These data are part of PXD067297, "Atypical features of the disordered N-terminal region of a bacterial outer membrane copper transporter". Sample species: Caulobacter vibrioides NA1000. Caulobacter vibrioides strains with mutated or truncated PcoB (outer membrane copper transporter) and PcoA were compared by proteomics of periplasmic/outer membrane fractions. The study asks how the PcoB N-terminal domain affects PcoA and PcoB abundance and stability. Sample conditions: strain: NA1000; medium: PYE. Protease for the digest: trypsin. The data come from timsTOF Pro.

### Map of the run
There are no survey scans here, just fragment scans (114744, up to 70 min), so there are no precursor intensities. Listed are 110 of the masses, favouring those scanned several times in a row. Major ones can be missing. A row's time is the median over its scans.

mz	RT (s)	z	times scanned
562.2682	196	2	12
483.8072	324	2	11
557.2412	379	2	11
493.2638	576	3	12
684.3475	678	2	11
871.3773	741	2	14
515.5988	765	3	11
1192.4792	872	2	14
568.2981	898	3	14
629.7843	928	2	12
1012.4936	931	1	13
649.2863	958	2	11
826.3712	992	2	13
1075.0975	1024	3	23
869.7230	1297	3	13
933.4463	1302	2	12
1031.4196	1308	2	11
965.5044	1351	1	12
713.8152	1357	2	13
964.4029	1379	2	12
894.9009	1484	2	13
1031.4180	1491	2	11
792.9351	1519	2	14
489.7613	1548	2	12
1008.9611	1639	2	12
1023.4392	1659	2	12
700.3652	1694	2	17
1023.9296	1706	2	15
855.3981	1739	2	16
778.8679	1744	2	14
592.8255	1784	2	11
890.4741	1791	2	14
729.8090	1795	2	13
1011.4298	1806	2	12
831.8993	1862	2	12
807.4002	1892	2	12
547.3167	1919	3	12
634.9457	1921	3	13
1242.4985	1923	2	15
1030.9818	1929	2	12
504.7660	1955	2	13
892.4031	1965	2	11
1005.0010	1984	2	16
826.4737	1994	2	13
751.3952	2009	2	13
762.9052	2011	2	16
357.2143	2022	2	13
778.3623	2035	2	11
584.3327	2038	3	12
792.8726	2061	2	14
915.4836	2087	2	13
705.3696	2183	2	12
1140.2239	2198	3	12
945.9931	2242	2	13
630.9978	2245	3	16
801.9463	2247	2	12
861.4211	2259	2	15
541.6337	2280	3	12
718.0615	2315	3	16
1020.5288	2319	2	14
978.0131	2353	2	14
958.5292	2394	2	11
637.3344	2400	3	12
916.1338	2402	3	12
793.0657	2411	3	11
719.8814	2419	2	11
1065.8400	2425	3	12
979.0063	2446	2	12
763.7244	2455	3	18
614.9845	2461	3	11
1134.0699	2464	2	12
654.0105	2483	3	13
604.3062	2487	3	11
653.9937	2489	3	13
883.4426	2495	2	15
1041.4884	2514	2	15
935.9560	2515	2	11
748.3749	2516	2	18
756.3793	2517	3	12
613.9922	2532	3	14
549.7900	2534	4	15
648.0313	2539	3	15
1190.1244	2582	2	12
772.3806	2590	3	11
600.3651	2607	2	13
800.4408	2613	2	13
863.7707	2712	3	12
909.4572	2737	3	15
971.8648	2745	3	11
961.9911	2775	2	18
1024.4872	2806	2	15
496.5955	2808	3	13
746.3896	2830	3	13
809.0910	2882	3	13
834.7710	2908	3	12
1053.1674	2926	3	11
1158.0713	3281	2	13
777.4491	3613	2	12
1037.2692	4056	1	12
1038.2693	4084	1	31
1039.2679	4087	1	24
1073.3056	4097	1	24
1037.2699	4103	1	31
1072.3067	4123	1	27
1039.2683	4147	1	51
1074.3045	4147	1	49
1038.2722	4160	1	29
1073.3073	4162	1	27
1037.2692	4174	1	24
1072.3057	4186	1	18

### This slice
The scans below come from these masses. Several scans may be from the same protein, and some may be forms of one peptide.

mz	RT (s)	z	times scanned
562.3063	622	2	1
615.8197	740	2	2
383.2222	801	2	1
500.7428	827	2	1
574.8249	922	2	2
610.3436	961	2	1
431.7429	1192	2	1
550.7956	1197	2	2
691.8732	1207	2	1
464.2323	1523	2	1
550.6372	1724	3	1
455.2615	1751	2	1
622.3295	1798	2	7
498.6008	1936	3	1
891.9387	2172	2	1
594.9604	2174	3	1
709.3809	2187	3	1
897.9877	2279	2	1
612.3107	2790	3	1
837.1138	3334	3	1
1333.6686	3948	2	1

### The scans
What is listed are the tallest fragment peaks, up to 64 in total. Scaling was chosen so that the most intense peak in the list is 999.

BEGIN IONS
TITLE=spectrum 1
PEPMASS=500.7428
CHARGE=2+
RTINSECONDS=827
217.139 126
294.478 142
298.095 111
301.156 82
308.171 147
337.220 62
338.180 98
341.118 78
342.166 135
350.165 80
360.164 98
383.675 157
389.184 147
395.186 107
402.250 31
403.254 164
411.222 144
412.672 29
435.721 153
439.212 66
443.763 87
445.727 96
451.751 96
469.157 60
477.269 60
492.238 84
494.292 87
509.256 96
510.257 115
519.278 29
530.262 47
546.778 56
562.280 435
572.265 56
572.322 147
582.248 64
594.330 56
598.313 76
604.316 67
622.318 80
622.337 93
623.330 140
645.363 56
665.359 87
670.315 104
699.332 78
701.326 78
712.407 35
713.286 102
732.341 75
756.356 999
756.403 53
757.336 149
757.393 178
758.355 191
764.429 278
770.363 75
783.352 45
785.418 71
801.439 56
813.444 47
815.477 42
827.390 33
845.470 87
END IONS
Peak identities: y(4) = 402.25 | y(5) = 562.28 | y(6) = 699.33 | y(6)++ = 350.17 | y(7) = 756.36 | b(4) = 439.21 | b(7) = 713.29 | a(2) = 217.14 | p-NH3++ = 492.24 | internal-IGH = 308.17
Possible identities:
1. MIGHC(cam)GGLR (high)

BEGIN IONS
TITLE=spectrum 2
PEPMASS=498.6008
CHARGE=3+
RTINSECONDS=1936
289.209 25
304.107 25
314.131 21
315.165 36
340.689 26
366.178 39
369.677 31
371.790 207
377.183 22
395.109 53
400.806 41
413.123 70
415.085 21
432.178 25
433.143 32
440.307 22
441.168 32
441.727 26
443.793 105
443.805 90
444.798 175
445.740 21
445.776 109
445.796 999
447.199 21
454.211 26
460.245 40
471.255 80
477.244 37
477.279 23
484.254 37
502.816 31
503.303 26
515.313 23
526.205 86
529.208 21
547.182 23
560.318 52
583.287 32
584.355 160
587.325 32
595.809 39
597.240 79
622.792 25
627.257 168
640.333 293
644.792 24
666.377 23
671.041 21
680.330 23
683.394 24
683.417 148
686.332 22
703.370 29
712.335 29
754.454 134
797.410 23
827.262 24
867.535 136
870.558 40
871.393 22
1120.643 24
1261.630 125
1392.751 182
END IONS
Peak identities: y(3) = 315.17 | y(5) = 584.36 | y(6) = 683.42 | y(7) = 754.45 | y(8) = 867.54 | y(10)++ = 560.32 | y(11)++ = 640.33 | y(12) = 1392.75 | b(5) = 627.26 | b(5)++ = 314.13 | y(11)-H2O = 1261.63 | internal-DHL = 366.18 | internal-C(cam)DH = 413.12 | internal-IC(cam)DH = 526.21
Possible identities:
1. TIC(cam)DHLAVLRPQA (high)

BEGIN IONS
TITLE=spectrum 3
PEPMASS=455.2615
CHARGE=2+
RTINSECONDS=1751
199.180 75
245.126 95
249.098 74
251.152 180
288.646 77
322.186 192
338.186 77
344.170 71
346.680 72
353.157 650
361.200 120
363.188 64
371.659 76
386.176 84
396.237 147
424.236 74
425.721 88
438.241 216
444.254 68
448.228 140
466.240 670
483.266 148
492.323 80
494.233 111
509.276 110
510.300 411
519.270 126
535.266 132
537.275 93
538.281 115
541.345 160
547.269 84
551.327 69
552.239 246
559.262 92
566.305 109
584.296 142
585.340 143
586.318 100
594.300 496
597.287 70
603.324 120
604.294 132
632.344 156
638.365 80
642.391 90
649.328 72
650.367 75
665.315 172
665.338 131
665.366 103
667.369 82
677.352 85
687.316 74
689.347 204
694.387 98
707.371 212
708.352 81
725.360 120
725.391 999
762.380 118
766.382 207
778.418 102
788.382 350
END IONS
Peak identities: y(4) = 510.30 | y(5) = 638.37 | y(6) = 725.39 | b(5) = 537.28 | b(6) = 650.37 | b(7) = 778.42 | y(6)-H2O = 707.37 | b(5)-H2O = 519.27 | b(6)-H2O = 632.34 | internal-SQH = 353.16 | internal-ISQH = 466.24
Possible identities:
1. AISQHLQI (high)

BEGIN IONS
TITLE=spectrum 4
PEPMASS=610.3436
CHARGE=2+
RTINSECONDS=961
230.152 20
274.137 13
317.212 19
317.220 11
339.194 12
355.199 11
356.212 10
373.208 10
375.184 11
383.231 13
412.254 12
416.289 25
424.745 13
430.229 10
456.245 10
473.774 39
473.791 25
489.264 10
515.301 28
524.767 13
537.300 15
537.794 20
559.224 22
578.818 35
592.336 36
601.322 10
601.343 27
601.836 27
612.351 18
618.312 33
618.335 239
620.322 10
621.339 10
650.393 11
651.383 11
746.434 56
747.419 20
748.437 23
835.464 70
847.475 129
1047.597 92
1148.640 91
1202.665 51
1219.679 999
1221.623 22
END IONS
Peak identities: y(5) = 618.34 | y(6) = 746.43 | y(7) = 847.48 | y(8)++ = 473.77 | y(9) = 1047.60 | y(10) = 1148.64 | b(3) = 274.14 | b(4) = 373.21 | y(9)-H2O++ = 515.30 | b(4)-H2O = 355.20 | b(5)-H2O = 456.25 | p-H2O++ = 601.34 | p-NH3++ = 601.84 | p = 1219.68
Possible identities:
1. ATTVTKPAQFR (high)

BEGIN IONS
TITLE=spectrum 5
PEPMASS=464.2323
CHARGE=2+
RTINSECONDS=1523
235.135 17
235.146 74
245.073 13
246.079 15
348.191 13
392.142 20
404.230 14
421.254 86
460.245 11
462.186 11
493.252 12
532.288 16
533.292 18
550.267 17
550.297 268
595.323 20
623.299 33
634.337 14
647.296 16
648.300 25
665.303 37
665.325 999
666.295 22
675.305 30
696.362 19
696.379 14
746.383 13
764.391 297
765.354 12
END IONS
Peak identities: y(3) = 421.25 | y(4) = 550.30 | y(5) = 665.33 | y(6) = 764.39 | y(3)-NH3 = 404.23 | y(4)-H2O = 532.29 | y(5)-NH3 = 648.30 | y(6)-H2O = 746.38 | a(2) = 235.15
Possible identities:
1. YVDEFVR (high)

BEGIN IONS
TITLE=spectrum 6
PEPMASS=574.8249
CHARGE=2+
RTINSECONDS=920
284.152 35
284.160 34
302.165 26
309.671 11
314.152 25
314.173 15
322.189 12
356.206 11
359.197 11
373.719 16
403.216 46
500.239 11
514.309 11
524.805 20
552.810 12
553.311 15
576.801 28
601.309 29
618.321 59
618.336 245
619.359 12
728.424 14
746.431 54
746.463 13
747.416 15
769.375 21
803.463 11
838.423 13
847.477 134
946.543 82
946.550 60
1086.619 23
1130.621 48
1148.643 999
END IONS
Compared with scan 4, the neutral mass is about 71.04 Da lighter. Recurring here: scan 4's y(5), y(6) and y(7).
Peak identities: y(2) = 322.19 | y(5) = 618.34 | y(5)++ = 309.67 | y(6) = 746.43 | y(6)++ = 373.72 | y(7) = 847.48 | y(8) = 946.55 | b(4) = 403.22 | y(5)-NH3 = 601.31 | b(3)-H2O = 284.16 | p = 1148.64
Possible identities:
1. TTVTKPAQFR (high)

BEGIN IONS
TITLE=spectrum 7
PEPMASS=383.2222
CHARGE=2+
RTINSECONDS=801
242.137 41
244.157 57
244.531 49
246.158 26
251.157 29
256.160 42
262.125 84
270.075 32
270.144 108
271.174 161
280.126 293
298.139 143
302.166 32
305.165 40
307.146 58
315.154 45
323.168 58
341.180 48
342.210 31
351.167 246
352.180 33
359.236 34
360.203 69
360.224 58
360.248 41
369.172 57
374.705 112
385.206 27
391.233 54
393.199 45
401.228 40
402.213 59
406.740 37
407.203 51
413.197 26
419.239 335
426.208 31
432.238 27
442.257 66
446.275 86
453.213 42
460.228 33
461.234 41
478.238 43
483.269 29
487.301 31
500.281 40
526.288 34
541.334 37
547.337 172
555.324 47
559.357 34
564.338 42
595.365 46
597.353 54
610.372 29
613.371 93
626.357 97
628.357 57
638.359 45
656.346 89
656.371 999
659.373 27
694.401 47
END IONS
Peak identities: y(3) = 359.24 | y(4) = 446.28 | y(5) = 559.36 | b(4) = 407.20 | b(5) = 478.24 | y(2)-NH3 = 271.17 | y(3)-NH3 = 342.21 | y(6)-H2O = 610.37 | b(3)-H2O = 302.17 | b(5)-H2O = 460.23 | p-NH3++ = 374.71
Possible identities:
1. HS(-h2o)LSALR (low)

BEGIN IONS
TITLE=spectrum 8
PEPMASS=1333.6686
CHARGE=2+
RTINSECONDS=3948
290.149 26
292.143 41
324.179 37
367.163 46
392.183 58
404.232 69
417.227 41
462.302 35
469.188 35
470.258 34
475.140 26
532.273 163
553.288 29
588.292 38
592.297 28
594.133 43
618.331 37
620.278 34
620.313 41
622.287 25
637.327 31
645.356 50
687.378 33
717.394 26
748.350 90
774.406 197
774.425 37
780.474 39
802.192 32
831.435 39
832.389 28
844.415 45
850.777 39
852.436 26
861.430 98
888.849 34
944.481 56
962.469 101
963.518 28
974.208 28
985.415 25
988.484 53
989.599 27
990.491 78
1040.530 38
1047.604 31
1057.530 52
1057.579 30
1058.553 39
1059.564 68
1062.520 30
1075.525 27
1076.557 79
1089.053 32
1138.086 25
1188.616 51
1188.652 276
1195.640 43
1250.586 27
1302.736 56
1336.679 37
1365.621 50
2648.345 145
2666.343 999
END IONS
Peak identities: y(2) = 290.15 | y(4) = 532.27 | y(5) = 645.36 | y(6) = 774.41 | y(8) = 988.48 | y(10) = 1250.59 | y(11) = 1365.62 | y(19)++ = 1138.09 | b(3) = 392.18 | b(6) = 748.35 | b(7) = 861.43 | b(8) = 962.47 | b(10) = 1188.65 | b(7)-NH3 = 844.42 | b(8)-H2O = 944.48 | b(9)-NH3 = 1058.55 | p = 2666.34 | internal-LVEQ = 470.26
Possible identities:
1. DYLVEQLTLLLDDFDVEIEIDR (high)

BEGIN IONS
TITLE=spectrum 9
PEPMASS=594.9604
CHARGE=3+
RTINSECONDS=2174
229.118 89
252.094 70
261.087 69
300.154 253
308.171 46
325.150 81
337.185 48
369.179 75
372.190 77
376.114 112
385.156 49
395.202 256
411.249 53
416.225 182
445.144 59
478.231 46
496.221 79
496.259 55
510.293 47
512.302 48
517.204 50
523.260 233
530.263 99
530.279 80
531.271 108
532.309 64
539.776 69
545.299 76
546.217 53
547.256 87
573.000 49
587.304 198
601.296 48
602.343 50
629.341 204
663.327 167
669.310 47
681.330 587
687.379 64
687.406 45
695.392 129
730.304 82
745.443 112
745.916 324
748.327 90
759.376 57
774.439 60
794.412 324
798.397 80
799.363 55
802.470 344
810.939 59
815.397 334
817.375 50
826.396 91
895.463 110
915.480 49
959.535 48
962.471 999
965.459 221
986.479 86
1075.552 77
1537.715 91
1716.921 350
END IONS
Peak identities: y(3) = 395.20 | y(4) = 523.26 | y(6) = 681.33 | y(7) = 794.41 | y(8) = 895.46 | b(6) = 601.30 | b(8) = 817.38 | y(6)-H2O = 663.33 | b(8)-H2O = 799.36 | internal-AID = 300.15 | internal-DME = 376.11
Possible identities:
1. AVAIDMESATISAQGYR (fairly high)
Another precursor seems to contribute: LLFGEVNPSGR/2 at m/z 594.82, with y(4) = 416.23 | y(5) = 530.26 | y(8) = 815.40 | y(9) = 962.47 | y(10) = 1075.55

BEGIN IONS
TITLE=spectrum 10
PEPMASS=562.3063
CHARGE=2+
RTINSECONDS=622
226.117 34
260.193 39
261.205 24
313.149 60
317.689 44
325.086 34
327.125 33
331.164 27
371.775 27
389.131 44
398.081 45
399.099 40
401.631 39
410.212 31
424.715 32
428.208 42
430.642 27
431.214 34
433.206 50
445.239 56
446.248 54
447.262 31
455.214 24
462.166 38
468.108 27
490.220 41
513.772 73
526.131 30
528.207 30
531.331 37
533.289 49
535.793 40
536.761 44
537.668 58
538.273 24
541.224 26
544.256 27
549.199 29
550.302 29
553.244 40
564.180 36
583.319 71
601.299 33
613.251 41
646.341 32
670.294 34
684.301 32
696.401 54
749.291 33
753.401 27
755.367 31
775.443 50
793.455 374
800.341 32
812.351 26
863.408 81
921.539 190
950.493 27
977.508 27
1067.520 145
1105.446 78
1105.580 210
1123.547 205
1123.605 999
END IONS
Peak identities: y(2) = 260.19 | y(5) = 583.32 | y(6) = 696.40 | y(7) = 793.46 | y(8) = 921.54 | b(3) = 331.16 | b(4) = 428.21 | b(9) = 977.51 | y(7)-H2O = 775.44 | b(3)-H2O = 313.15 | p = 1123.61
Possible identities:
1. SDKPLHGEIK (high)

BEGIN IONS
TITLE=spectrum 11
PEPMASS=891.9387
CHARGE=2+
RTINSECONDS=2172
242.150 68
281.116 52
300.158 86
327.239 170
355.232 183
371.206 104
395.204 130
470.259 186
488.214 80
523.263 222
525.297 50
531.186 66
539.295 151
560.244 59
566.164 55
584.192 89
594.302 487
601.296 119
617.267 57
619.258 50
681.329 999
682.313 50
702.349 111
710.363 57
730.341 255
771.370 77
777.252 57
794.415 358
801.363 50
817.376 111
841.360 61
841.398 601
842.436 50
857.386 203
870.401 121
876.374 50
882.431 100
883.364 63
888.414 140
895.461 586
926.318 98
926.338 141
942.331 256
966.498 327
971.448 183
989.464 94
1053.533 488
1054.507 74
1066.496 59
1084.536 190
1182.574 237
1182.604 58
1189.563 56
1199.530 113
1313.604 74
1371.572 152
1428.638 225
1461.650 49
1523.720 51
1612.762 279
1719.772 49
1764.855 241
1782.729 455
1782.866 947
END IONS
The same neutral mass as scan 9, in a different charge state and at about the same time. Shared peaks include scan 9's b(6), b(8), y(3), y(4), y(6), y(7) and y(8).
Peak identities: y(3) = 395.20 | y(4) = 523.26 | y(5) = 594.30 | y(6) = 681.33 | y(7) = 794.42 | y(8) = 895.46 | y(9) = 966.50 | y(10) = 1053.53 | y(11) = 1182.57 | y(12) = 1313.60 | y(13) = 1428.64 | y(14)++ = 771.37 | y(15) = 1612.76 | b(3) = 242.15 | b(4) = 355.23 | b(5) = 470.26 | b(6) = 601.30 | b(7) = 730.34 | b(8) = 817.38 | b(9) = 888.41 | b(10) = 989.46 | b(12) = 1189.56 | y(14)-H2O = 1523.72 | b(9)-H2O = 870.40 | b(10)-H2O = 971.45 | b(11)-H2O = 1084.54 | a(4) = 327.24 | a(7) = 702.35 | p = 1782.87
Possible identities:
1. AVAIDMESATISAQGYR (high)
Another precursor seems to contribute: KGGGAPAGGGMPGGM(ox)GDMDF/2 at m/z 891.86, with b(5) = 371.21 | b(7) = 539.30 | b(11) = 841.40 | y(9) = 942.33 | b(15) = 1199.53 | b(17) = 1371.57

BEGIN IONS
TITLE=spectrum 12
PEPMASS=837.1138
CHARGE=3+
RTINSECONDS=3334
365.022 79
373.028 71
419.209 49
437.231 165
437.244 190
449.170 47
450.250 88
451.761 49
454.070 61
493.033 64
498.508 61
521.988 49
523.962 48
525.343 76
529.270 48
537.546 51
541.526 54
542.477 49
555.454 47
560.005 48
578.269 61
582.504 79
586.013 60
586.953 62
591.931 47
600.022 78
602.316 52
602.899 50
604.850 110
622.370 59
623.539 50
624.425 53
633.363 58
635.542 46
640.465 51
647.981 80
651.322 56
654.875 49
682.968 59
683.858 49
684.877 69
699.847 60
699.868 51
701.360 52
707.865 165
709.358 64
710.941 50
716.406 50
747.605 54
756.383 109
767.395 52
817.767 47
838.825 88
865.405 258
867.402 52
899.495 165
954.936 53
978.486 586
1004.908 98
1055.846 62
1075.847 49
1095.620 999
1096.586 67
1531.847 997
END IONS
Peak identities: y(5) = 602.32 | y(8) = 899.50 | y(8)++ = 450.25 | y(10) = 1095.62 | y(11)++ = 604.85 | y(14) = 1531.85 | b(8) = 865.41 | b(9) = 978.49 | b(12)++ = 651.32 | b(13)++ = 707.87 | b(14)++ = 756.38 | b(4)-H2O = 449.17 | b(10)-H2O++ = 529.27 | internal-PPEIPV = 633.36
Possible identities:
1. DDHVLDAVLPPEIPVPSIAEVQR (fairly high)

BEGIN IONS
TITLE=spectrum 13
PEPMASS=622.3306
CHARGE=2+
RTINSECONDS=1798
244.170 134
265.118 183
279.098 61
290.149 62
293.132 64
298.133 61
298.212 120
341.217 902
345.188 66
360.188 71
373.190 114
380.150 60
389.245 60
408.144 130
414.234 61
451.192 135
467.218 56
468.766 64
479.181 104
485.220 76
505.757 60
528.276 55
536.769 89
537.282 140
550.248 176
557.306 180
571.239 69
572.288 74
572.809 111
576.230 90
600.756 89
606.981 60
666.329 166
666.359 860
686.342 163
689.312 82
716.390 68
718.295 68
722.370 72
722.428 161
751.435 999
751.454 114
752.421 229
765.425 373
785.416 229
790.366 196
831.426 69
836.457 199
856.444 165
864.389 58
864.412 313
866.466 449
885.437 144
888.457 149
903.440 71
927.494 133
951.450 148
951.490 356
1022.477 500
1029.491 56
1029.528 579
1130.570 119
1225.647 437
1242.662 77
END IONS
Peak identities: y(2) = 244.17 | y(3) = 341.22 | y(7) = 751.44 | y(8) = 866.47 | y(9) = 1029.53 | y(10) = 1130.57 | b(7) = 790.37 | b(8) = 903.44 | b(3)-H2O = 360.19 | b(8)-H2O = 885.44
Possible identities:
1. LTYDPEALPPK (high)

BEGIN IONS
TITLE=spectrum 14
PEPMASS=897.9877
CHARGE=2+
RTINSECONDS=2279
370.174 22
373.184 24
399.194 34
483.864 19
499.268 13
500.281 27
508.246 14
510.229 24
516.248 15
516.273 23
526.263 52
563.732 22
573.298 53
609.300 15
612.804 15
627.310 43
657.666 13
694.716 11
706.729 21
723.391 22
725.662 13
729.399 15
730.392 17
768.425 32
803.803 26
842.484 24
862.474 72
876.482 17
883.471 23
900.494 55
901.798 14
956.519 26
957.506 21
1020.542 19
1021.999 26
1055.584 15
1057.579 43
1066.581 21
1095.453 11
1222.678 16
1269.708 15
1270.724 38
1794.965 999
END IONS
Peak identities: y(5) = 516.27 | y(6) = 573.30 | y(8) = 729.40 | y(9) = 842.48 | y(10) = 956.52 | y(11) = 1055.58 | y(13) = 1269.71 | y(19)++ = 862.47 | b(5) = 370.17 | b(7) = 526.26 | b(8) = 627.31 | b(12) = 1066.58 | b(14) = 1222.68 | b(7)-H2O = 508.25 | b(8)-H2O = 609.30 | p = 1794.97
Possible identities:
1. APGGSGVTLVNIGVGPSNAK (high)

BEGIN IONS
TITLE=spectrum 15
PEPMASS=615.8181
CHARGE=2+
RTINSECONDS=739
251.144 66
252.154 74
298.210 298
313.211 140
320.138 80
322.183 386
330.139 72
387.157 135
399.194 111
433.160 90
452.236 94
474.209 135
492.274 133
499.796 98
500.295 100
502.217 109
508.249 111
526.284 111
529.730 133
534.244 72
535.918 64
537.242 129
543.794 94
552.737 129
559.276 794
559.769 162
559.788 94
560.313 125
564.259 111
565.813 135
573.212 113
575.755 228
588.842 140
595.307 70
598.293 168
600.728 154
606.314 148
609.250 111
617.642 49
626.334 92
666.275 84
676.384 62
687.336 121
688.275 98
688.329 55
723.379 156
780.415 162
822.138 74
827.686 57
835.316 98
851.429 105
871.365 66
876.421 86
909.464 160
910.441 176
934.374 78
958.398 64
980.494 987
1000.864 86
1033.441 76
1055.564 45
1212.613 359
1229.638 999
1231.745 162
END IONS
Peak identities: y(5) = 626.33 | y(6) = 723.38 | y(7) = 780.42 | y(8) = 909.46 | y(9) = 980.49 | y(10)++ = 559.28 | b(3) = 322.18 | b(5) = 508.25
Possible identities:
1. LHAEGPNLHSR (high)

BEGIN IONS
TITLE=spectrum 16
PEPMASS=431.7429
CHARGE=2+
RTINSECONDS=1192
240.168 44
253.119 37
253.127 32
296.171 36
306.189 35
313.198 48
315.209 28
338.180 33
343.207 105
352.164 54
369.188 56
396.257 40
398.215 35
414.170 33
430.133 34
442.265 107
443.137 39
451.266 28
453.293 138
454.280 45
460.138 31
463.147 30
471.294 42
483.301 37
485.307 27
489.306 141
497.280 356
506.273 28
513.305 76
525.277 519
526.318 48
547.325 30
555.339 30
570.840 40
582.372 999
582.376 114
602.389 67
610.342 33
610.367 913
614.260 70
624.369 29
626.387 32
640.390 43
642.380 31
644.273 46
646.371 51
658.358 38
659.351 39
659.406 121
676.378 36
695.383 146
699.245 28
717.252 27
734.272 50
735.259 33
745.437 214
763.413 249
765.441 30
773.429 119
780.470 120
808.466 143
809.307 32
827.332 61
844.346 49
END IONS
Peak identities: y(2) = 253.12 | y(6) = 676.38 | y(7) = 763.41 | b(3) = 343.21 | b(5) = 497.28 | b(6) = 610.37 | b(7) = 773.43 | y(6)-NH3 = 659.35 | a(3) = 315.21 | a(6) = 582.37 | a(7) = 745.44 | internal-SRPG = 398.22
Possible identities:
1. VSRPGIYA (high)

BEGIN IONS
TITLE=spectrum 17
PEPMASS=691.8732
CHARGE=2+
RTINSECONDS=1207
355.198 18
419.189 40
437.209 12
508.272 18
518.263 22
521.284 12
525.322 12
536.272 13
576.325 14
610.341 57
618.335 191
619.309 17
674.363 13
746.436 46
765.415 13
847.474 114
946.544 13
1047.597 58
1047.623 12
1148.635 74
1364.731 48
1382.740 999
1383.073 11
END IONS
Against scan 4, this peptide measures about 163.06 Da heavier. The peaks in common include scan 4's y(5), y(6), y(7), y(9) and y(10). Moved by the same mass: scan 4's b(4) to 536.27 (b(5) here).
Peak identities: y(4) = 521.28 | y(5) = 618.34 | y(6) = 746.44 | y(7) = 847.47 | y(8) = 946.54 | y(9) = 1047.60 | y(10) = 1148.64 | y(11)++ = 610.34 | b(4) = 437.21 | b(5) = 536.27 | b(7) = 765.42 | b(4)-H2O = 419.19 | b(5)-H2O = 518.26 | b(6)-H2O = 619.31 | p = 1382.74
Possible identities:
1. YATTVTKPAQFR (high)

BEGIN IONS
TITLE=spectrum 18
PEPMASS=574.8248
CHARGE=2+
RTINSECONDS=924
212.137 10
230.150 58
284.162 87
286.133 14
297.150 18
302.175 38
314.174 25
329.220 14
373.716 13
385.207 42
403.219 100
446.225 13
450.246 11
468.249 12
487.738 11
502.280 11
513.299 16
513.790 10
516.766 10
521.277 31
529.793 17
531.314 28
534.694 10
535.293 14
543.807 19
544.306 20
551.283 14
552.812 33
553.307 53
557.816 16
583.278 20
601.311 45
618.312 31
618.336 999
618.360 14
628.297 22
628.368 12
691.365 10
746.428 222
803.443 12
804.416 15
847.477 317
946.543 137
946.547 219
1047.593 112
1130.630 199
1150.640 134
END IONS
The same precursor as scan 6 and at about the same time. Recurring here: that scan's b(4), y(5), y(6), y(6)++, y(7) and y(8).
Peak identities: y(3) = 450.25 | y(4) = 521.28 | y(5) = 618.34 | y(6) = 746.43 | y(6)++ = 373.72 | y(7) = 847.48 | y(8) = 946.55 | y(9) = 1047.59 | b(3) = 302.18 | b(4) = 403.22 | b(5) = 531.31 | b(6) = 628.37 | y(5)-NH3 = 601.31 | b(3)-H2O = 284.16 | b(4)-H2O = 385.21 | b(5)-H2O = 513.30 | internal-TK-H2O = 212.14 | internal-TK = 230.15 | internal-VTK = 329.22
Possible identities:
1. TTVTKPAQFR (high)

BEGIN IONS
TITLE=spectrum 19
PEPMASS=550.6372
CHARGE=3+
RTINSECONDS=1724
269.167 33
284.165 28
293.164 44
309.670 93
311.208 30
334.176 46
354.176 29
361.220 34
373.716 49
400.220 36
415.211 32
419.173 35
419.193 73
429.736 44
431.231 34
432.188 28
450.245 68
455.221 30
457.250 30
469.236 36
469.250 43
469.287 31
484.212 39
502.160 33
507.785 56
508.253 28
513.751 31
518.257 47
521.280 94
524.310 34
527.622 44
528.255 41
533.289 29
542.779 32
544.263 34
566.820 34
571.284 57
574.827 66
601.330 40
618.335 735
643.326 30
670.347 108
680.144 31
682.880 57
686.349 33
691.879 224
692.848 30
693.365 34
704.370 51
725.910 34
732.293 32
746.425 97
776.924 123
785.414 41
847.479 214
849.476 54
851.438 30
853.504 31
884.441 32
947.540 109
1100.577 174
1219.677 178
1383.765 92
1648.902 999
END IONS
Relative to scan 17, this peptide measures about 267.16 Da heavier. The peaks in common include scan 17's y(4), y(5), y(6) and y(7). Shifted by that mass: scan 17's b(4) to 704.37 (b(7) here).
Peak identities: y(3) = 450.25 | y(4) = 521.28 | y(5) = 618.34 | y(5)++ = 309.67 | y(6) = 746.43 | y(6)++ = 373.72 | y(7) = 847.48 | y(9)++ = 524.31 | y(10)++ = 574.83 | y(11) = 1219.68 | y(12)++ = 691.88 | y(14)++ = 776.92 | b(4) = 431.23 | b(7) = 704.37 | y(11)-H2O++ = 601.33 | y(12)-H2O++ = 682.88 | b(7)-H2O = 686.35 | b(8)-H2O = 785.41 | b(10)-H2O++ = 507.79 | internal-GIY = 334.18
Possible identities:
1. PGIYATTVTKPAQFR (high)

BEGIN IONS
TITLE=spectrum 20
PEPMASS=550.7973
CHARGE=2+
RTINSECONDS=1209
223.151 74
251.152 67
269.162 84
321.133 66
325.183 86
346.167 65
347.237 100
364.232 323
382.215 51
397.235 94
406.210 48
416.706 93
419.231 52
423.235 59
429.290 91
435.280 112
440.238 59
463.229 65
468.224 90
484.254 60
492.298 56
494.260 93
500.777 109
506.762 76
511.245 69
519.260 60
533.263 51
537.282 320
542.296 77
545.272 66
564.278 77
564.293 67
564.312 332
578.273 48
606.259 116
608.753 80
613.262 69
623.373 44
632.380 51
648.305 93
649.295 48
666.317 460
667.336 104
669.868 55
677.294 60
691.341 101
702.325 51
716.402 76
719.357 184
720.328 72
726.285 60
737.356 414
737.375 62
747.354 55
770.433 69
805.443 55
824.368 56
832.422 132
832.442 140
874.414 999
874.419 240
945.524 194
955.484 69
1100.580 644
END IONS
Peak identities: y(2) = 269.16 | y(5) = 537.28 | y(6) = 666.32 | y(7) = 737.36 | y(8) = 874.41 | y(9)++ = 494.26 | b(3) = 364.23 | b(4) = 435.28 | b(5) = 564.31 | b(8) = 832.42 | b(9) = 945.52 | y(2)-H2O = 251.15 | y(4)-NH3 = 463.23 | y(6)-H2O = 648.31 | y(6)-NH3 = 649.30 | y(7)-H2O = 719.36 | y(7)-NH3 = 720.33 | p = 1100.58
Possible identities:
1. LLHAEGPNLH (high)

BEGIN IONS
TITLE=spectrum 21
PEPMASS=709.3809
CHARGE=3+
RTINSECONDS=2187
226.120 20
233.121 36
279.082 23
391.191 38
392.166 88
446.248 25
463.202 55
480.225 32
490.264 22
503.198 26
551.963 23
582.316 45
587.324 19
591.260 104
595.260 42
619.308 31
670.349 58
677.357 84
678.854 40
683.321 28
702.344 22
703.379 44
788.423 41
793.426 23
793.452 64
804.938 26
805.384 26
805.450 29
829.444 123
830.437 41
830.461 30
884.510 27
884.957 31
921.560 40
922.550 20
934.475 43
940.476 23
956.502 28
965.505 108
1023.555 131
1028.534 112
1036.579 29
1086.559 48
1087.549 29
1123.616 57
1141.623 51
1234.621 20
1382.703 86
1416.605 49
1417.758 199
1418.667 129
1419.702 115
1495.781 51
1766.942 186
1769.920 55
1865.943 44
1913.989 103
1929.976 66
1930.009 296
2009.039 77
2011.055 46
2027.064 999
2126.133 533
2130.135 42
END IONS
Peak identities: y(7) = 793.45 | y(8) = 921.56 | y(9) = 1036.58 | y(10) = 1123.62 | y(12) = 1382.70 | y(13) = 1495.78 | y(14)++ = 804.94 | y(16) = 1766.94 | y(17) = 1930.01 | y(17)++ = 965.51 | y(18) = 2027.06 | y(17)-H2O++ = 956.50 | y(18)-H2O = 2009.04 | p-H2O+++ = 703.38 | p = 2126.13
Possible identities:
1. VPYGTLLC(cam)VSDKPLHGEIK (high)
Another precursor seems to contribute: M(ox)MIAQPLEVTDR/2 at m/z 710.35, with b(2) = 279.08 | y(3) = 391.19 | b(3) = 392.17 | b(4) = 463.20 | y(4) = 490.26 | b(5) = 591.26 | y(7) = 829.44 | y(9) = 1028.53 | y(10) = 1141.62

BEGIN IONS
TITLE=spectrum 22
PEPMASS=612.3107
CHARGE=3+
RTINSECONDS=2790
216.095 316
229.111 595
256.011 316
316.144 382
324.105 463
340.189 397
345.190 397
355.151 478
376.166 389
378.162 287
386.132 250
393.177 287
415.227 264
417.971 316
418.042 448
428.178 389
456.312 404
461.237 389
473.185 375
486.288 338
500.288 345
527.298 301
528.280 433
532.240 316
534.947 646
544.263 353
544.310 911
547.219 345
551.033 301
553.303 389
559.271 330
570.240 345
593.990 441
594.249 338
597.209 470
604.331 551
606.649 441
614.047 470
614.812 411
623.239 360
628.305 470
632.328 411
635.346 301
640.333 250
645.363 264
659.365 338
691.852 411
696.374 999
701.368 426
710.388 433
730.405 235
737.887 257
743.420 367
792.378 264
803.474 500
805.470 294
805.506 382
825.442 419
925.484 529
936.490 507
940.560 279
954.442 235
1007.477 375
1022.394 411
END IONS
Peak identities: nothing assigned
Possible identities: no reliable match

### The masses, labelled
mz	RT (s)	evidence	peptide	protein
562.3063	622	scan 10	SDKPLHGEIK	amn
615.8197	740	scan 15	LHAEGPNLHSR	amn
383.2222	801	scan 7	HS(-h2o)LSALR (only a guess)	amn, if the peptide is right
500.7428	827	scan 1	MIGHC(cam)GGLR	amn
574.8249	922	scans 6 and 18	TTVTKPAQFR	amn
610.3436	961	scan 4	ATTVTKPAQFR	amn
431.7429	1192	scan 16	VSRPGIYA	amn
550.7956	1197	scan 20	LLHAEGPNLH	amn
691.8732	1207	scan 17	YATTVTKPAQFR	amn
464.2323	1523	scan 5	YVDEFVR	amn
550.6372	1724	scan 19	PGIYATTVTKPAQFR	amn
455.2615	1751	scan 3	AISQHLQI	amn
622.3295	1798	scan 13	LTYDPEALPPK	amn
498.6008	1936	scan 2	TIC(cam)DHLAVLRPQA	amn
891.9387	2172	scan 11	AVAIDMESATISAQGYR	amn
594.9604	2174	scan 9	AVAIDMESATISAQGYR	amn
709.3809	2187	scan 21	VPYGTLLC(cam)VSDKPLHGEIK	amn
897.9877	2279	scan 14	APGGSGVTLVNIGVGPSNAK	amn
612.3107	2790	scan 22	unlabelled	-
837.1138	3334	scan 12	DDHVLDAVLPPEIPVPSIAEVQR	amn
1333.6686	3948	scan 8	DYLVEQLTLLLDDFDVEIEIDR	amn

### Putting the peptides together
- Scans 1, 2, 3, 4, 5, 6, 8, 9, 10, 11, 12, 13, 14, 15, 16, 17, 18, 19, 20 and 21: 18 peptides of AMP nucleosidase (amn, A0A0H3C461). These scans cover residues 56-66, 74-113, 209-215, 267-299, 302-310, 327-349, 399-415, 418-436, 448-455 and 462-473 of its 484 residues. Scan 7 may belong here too.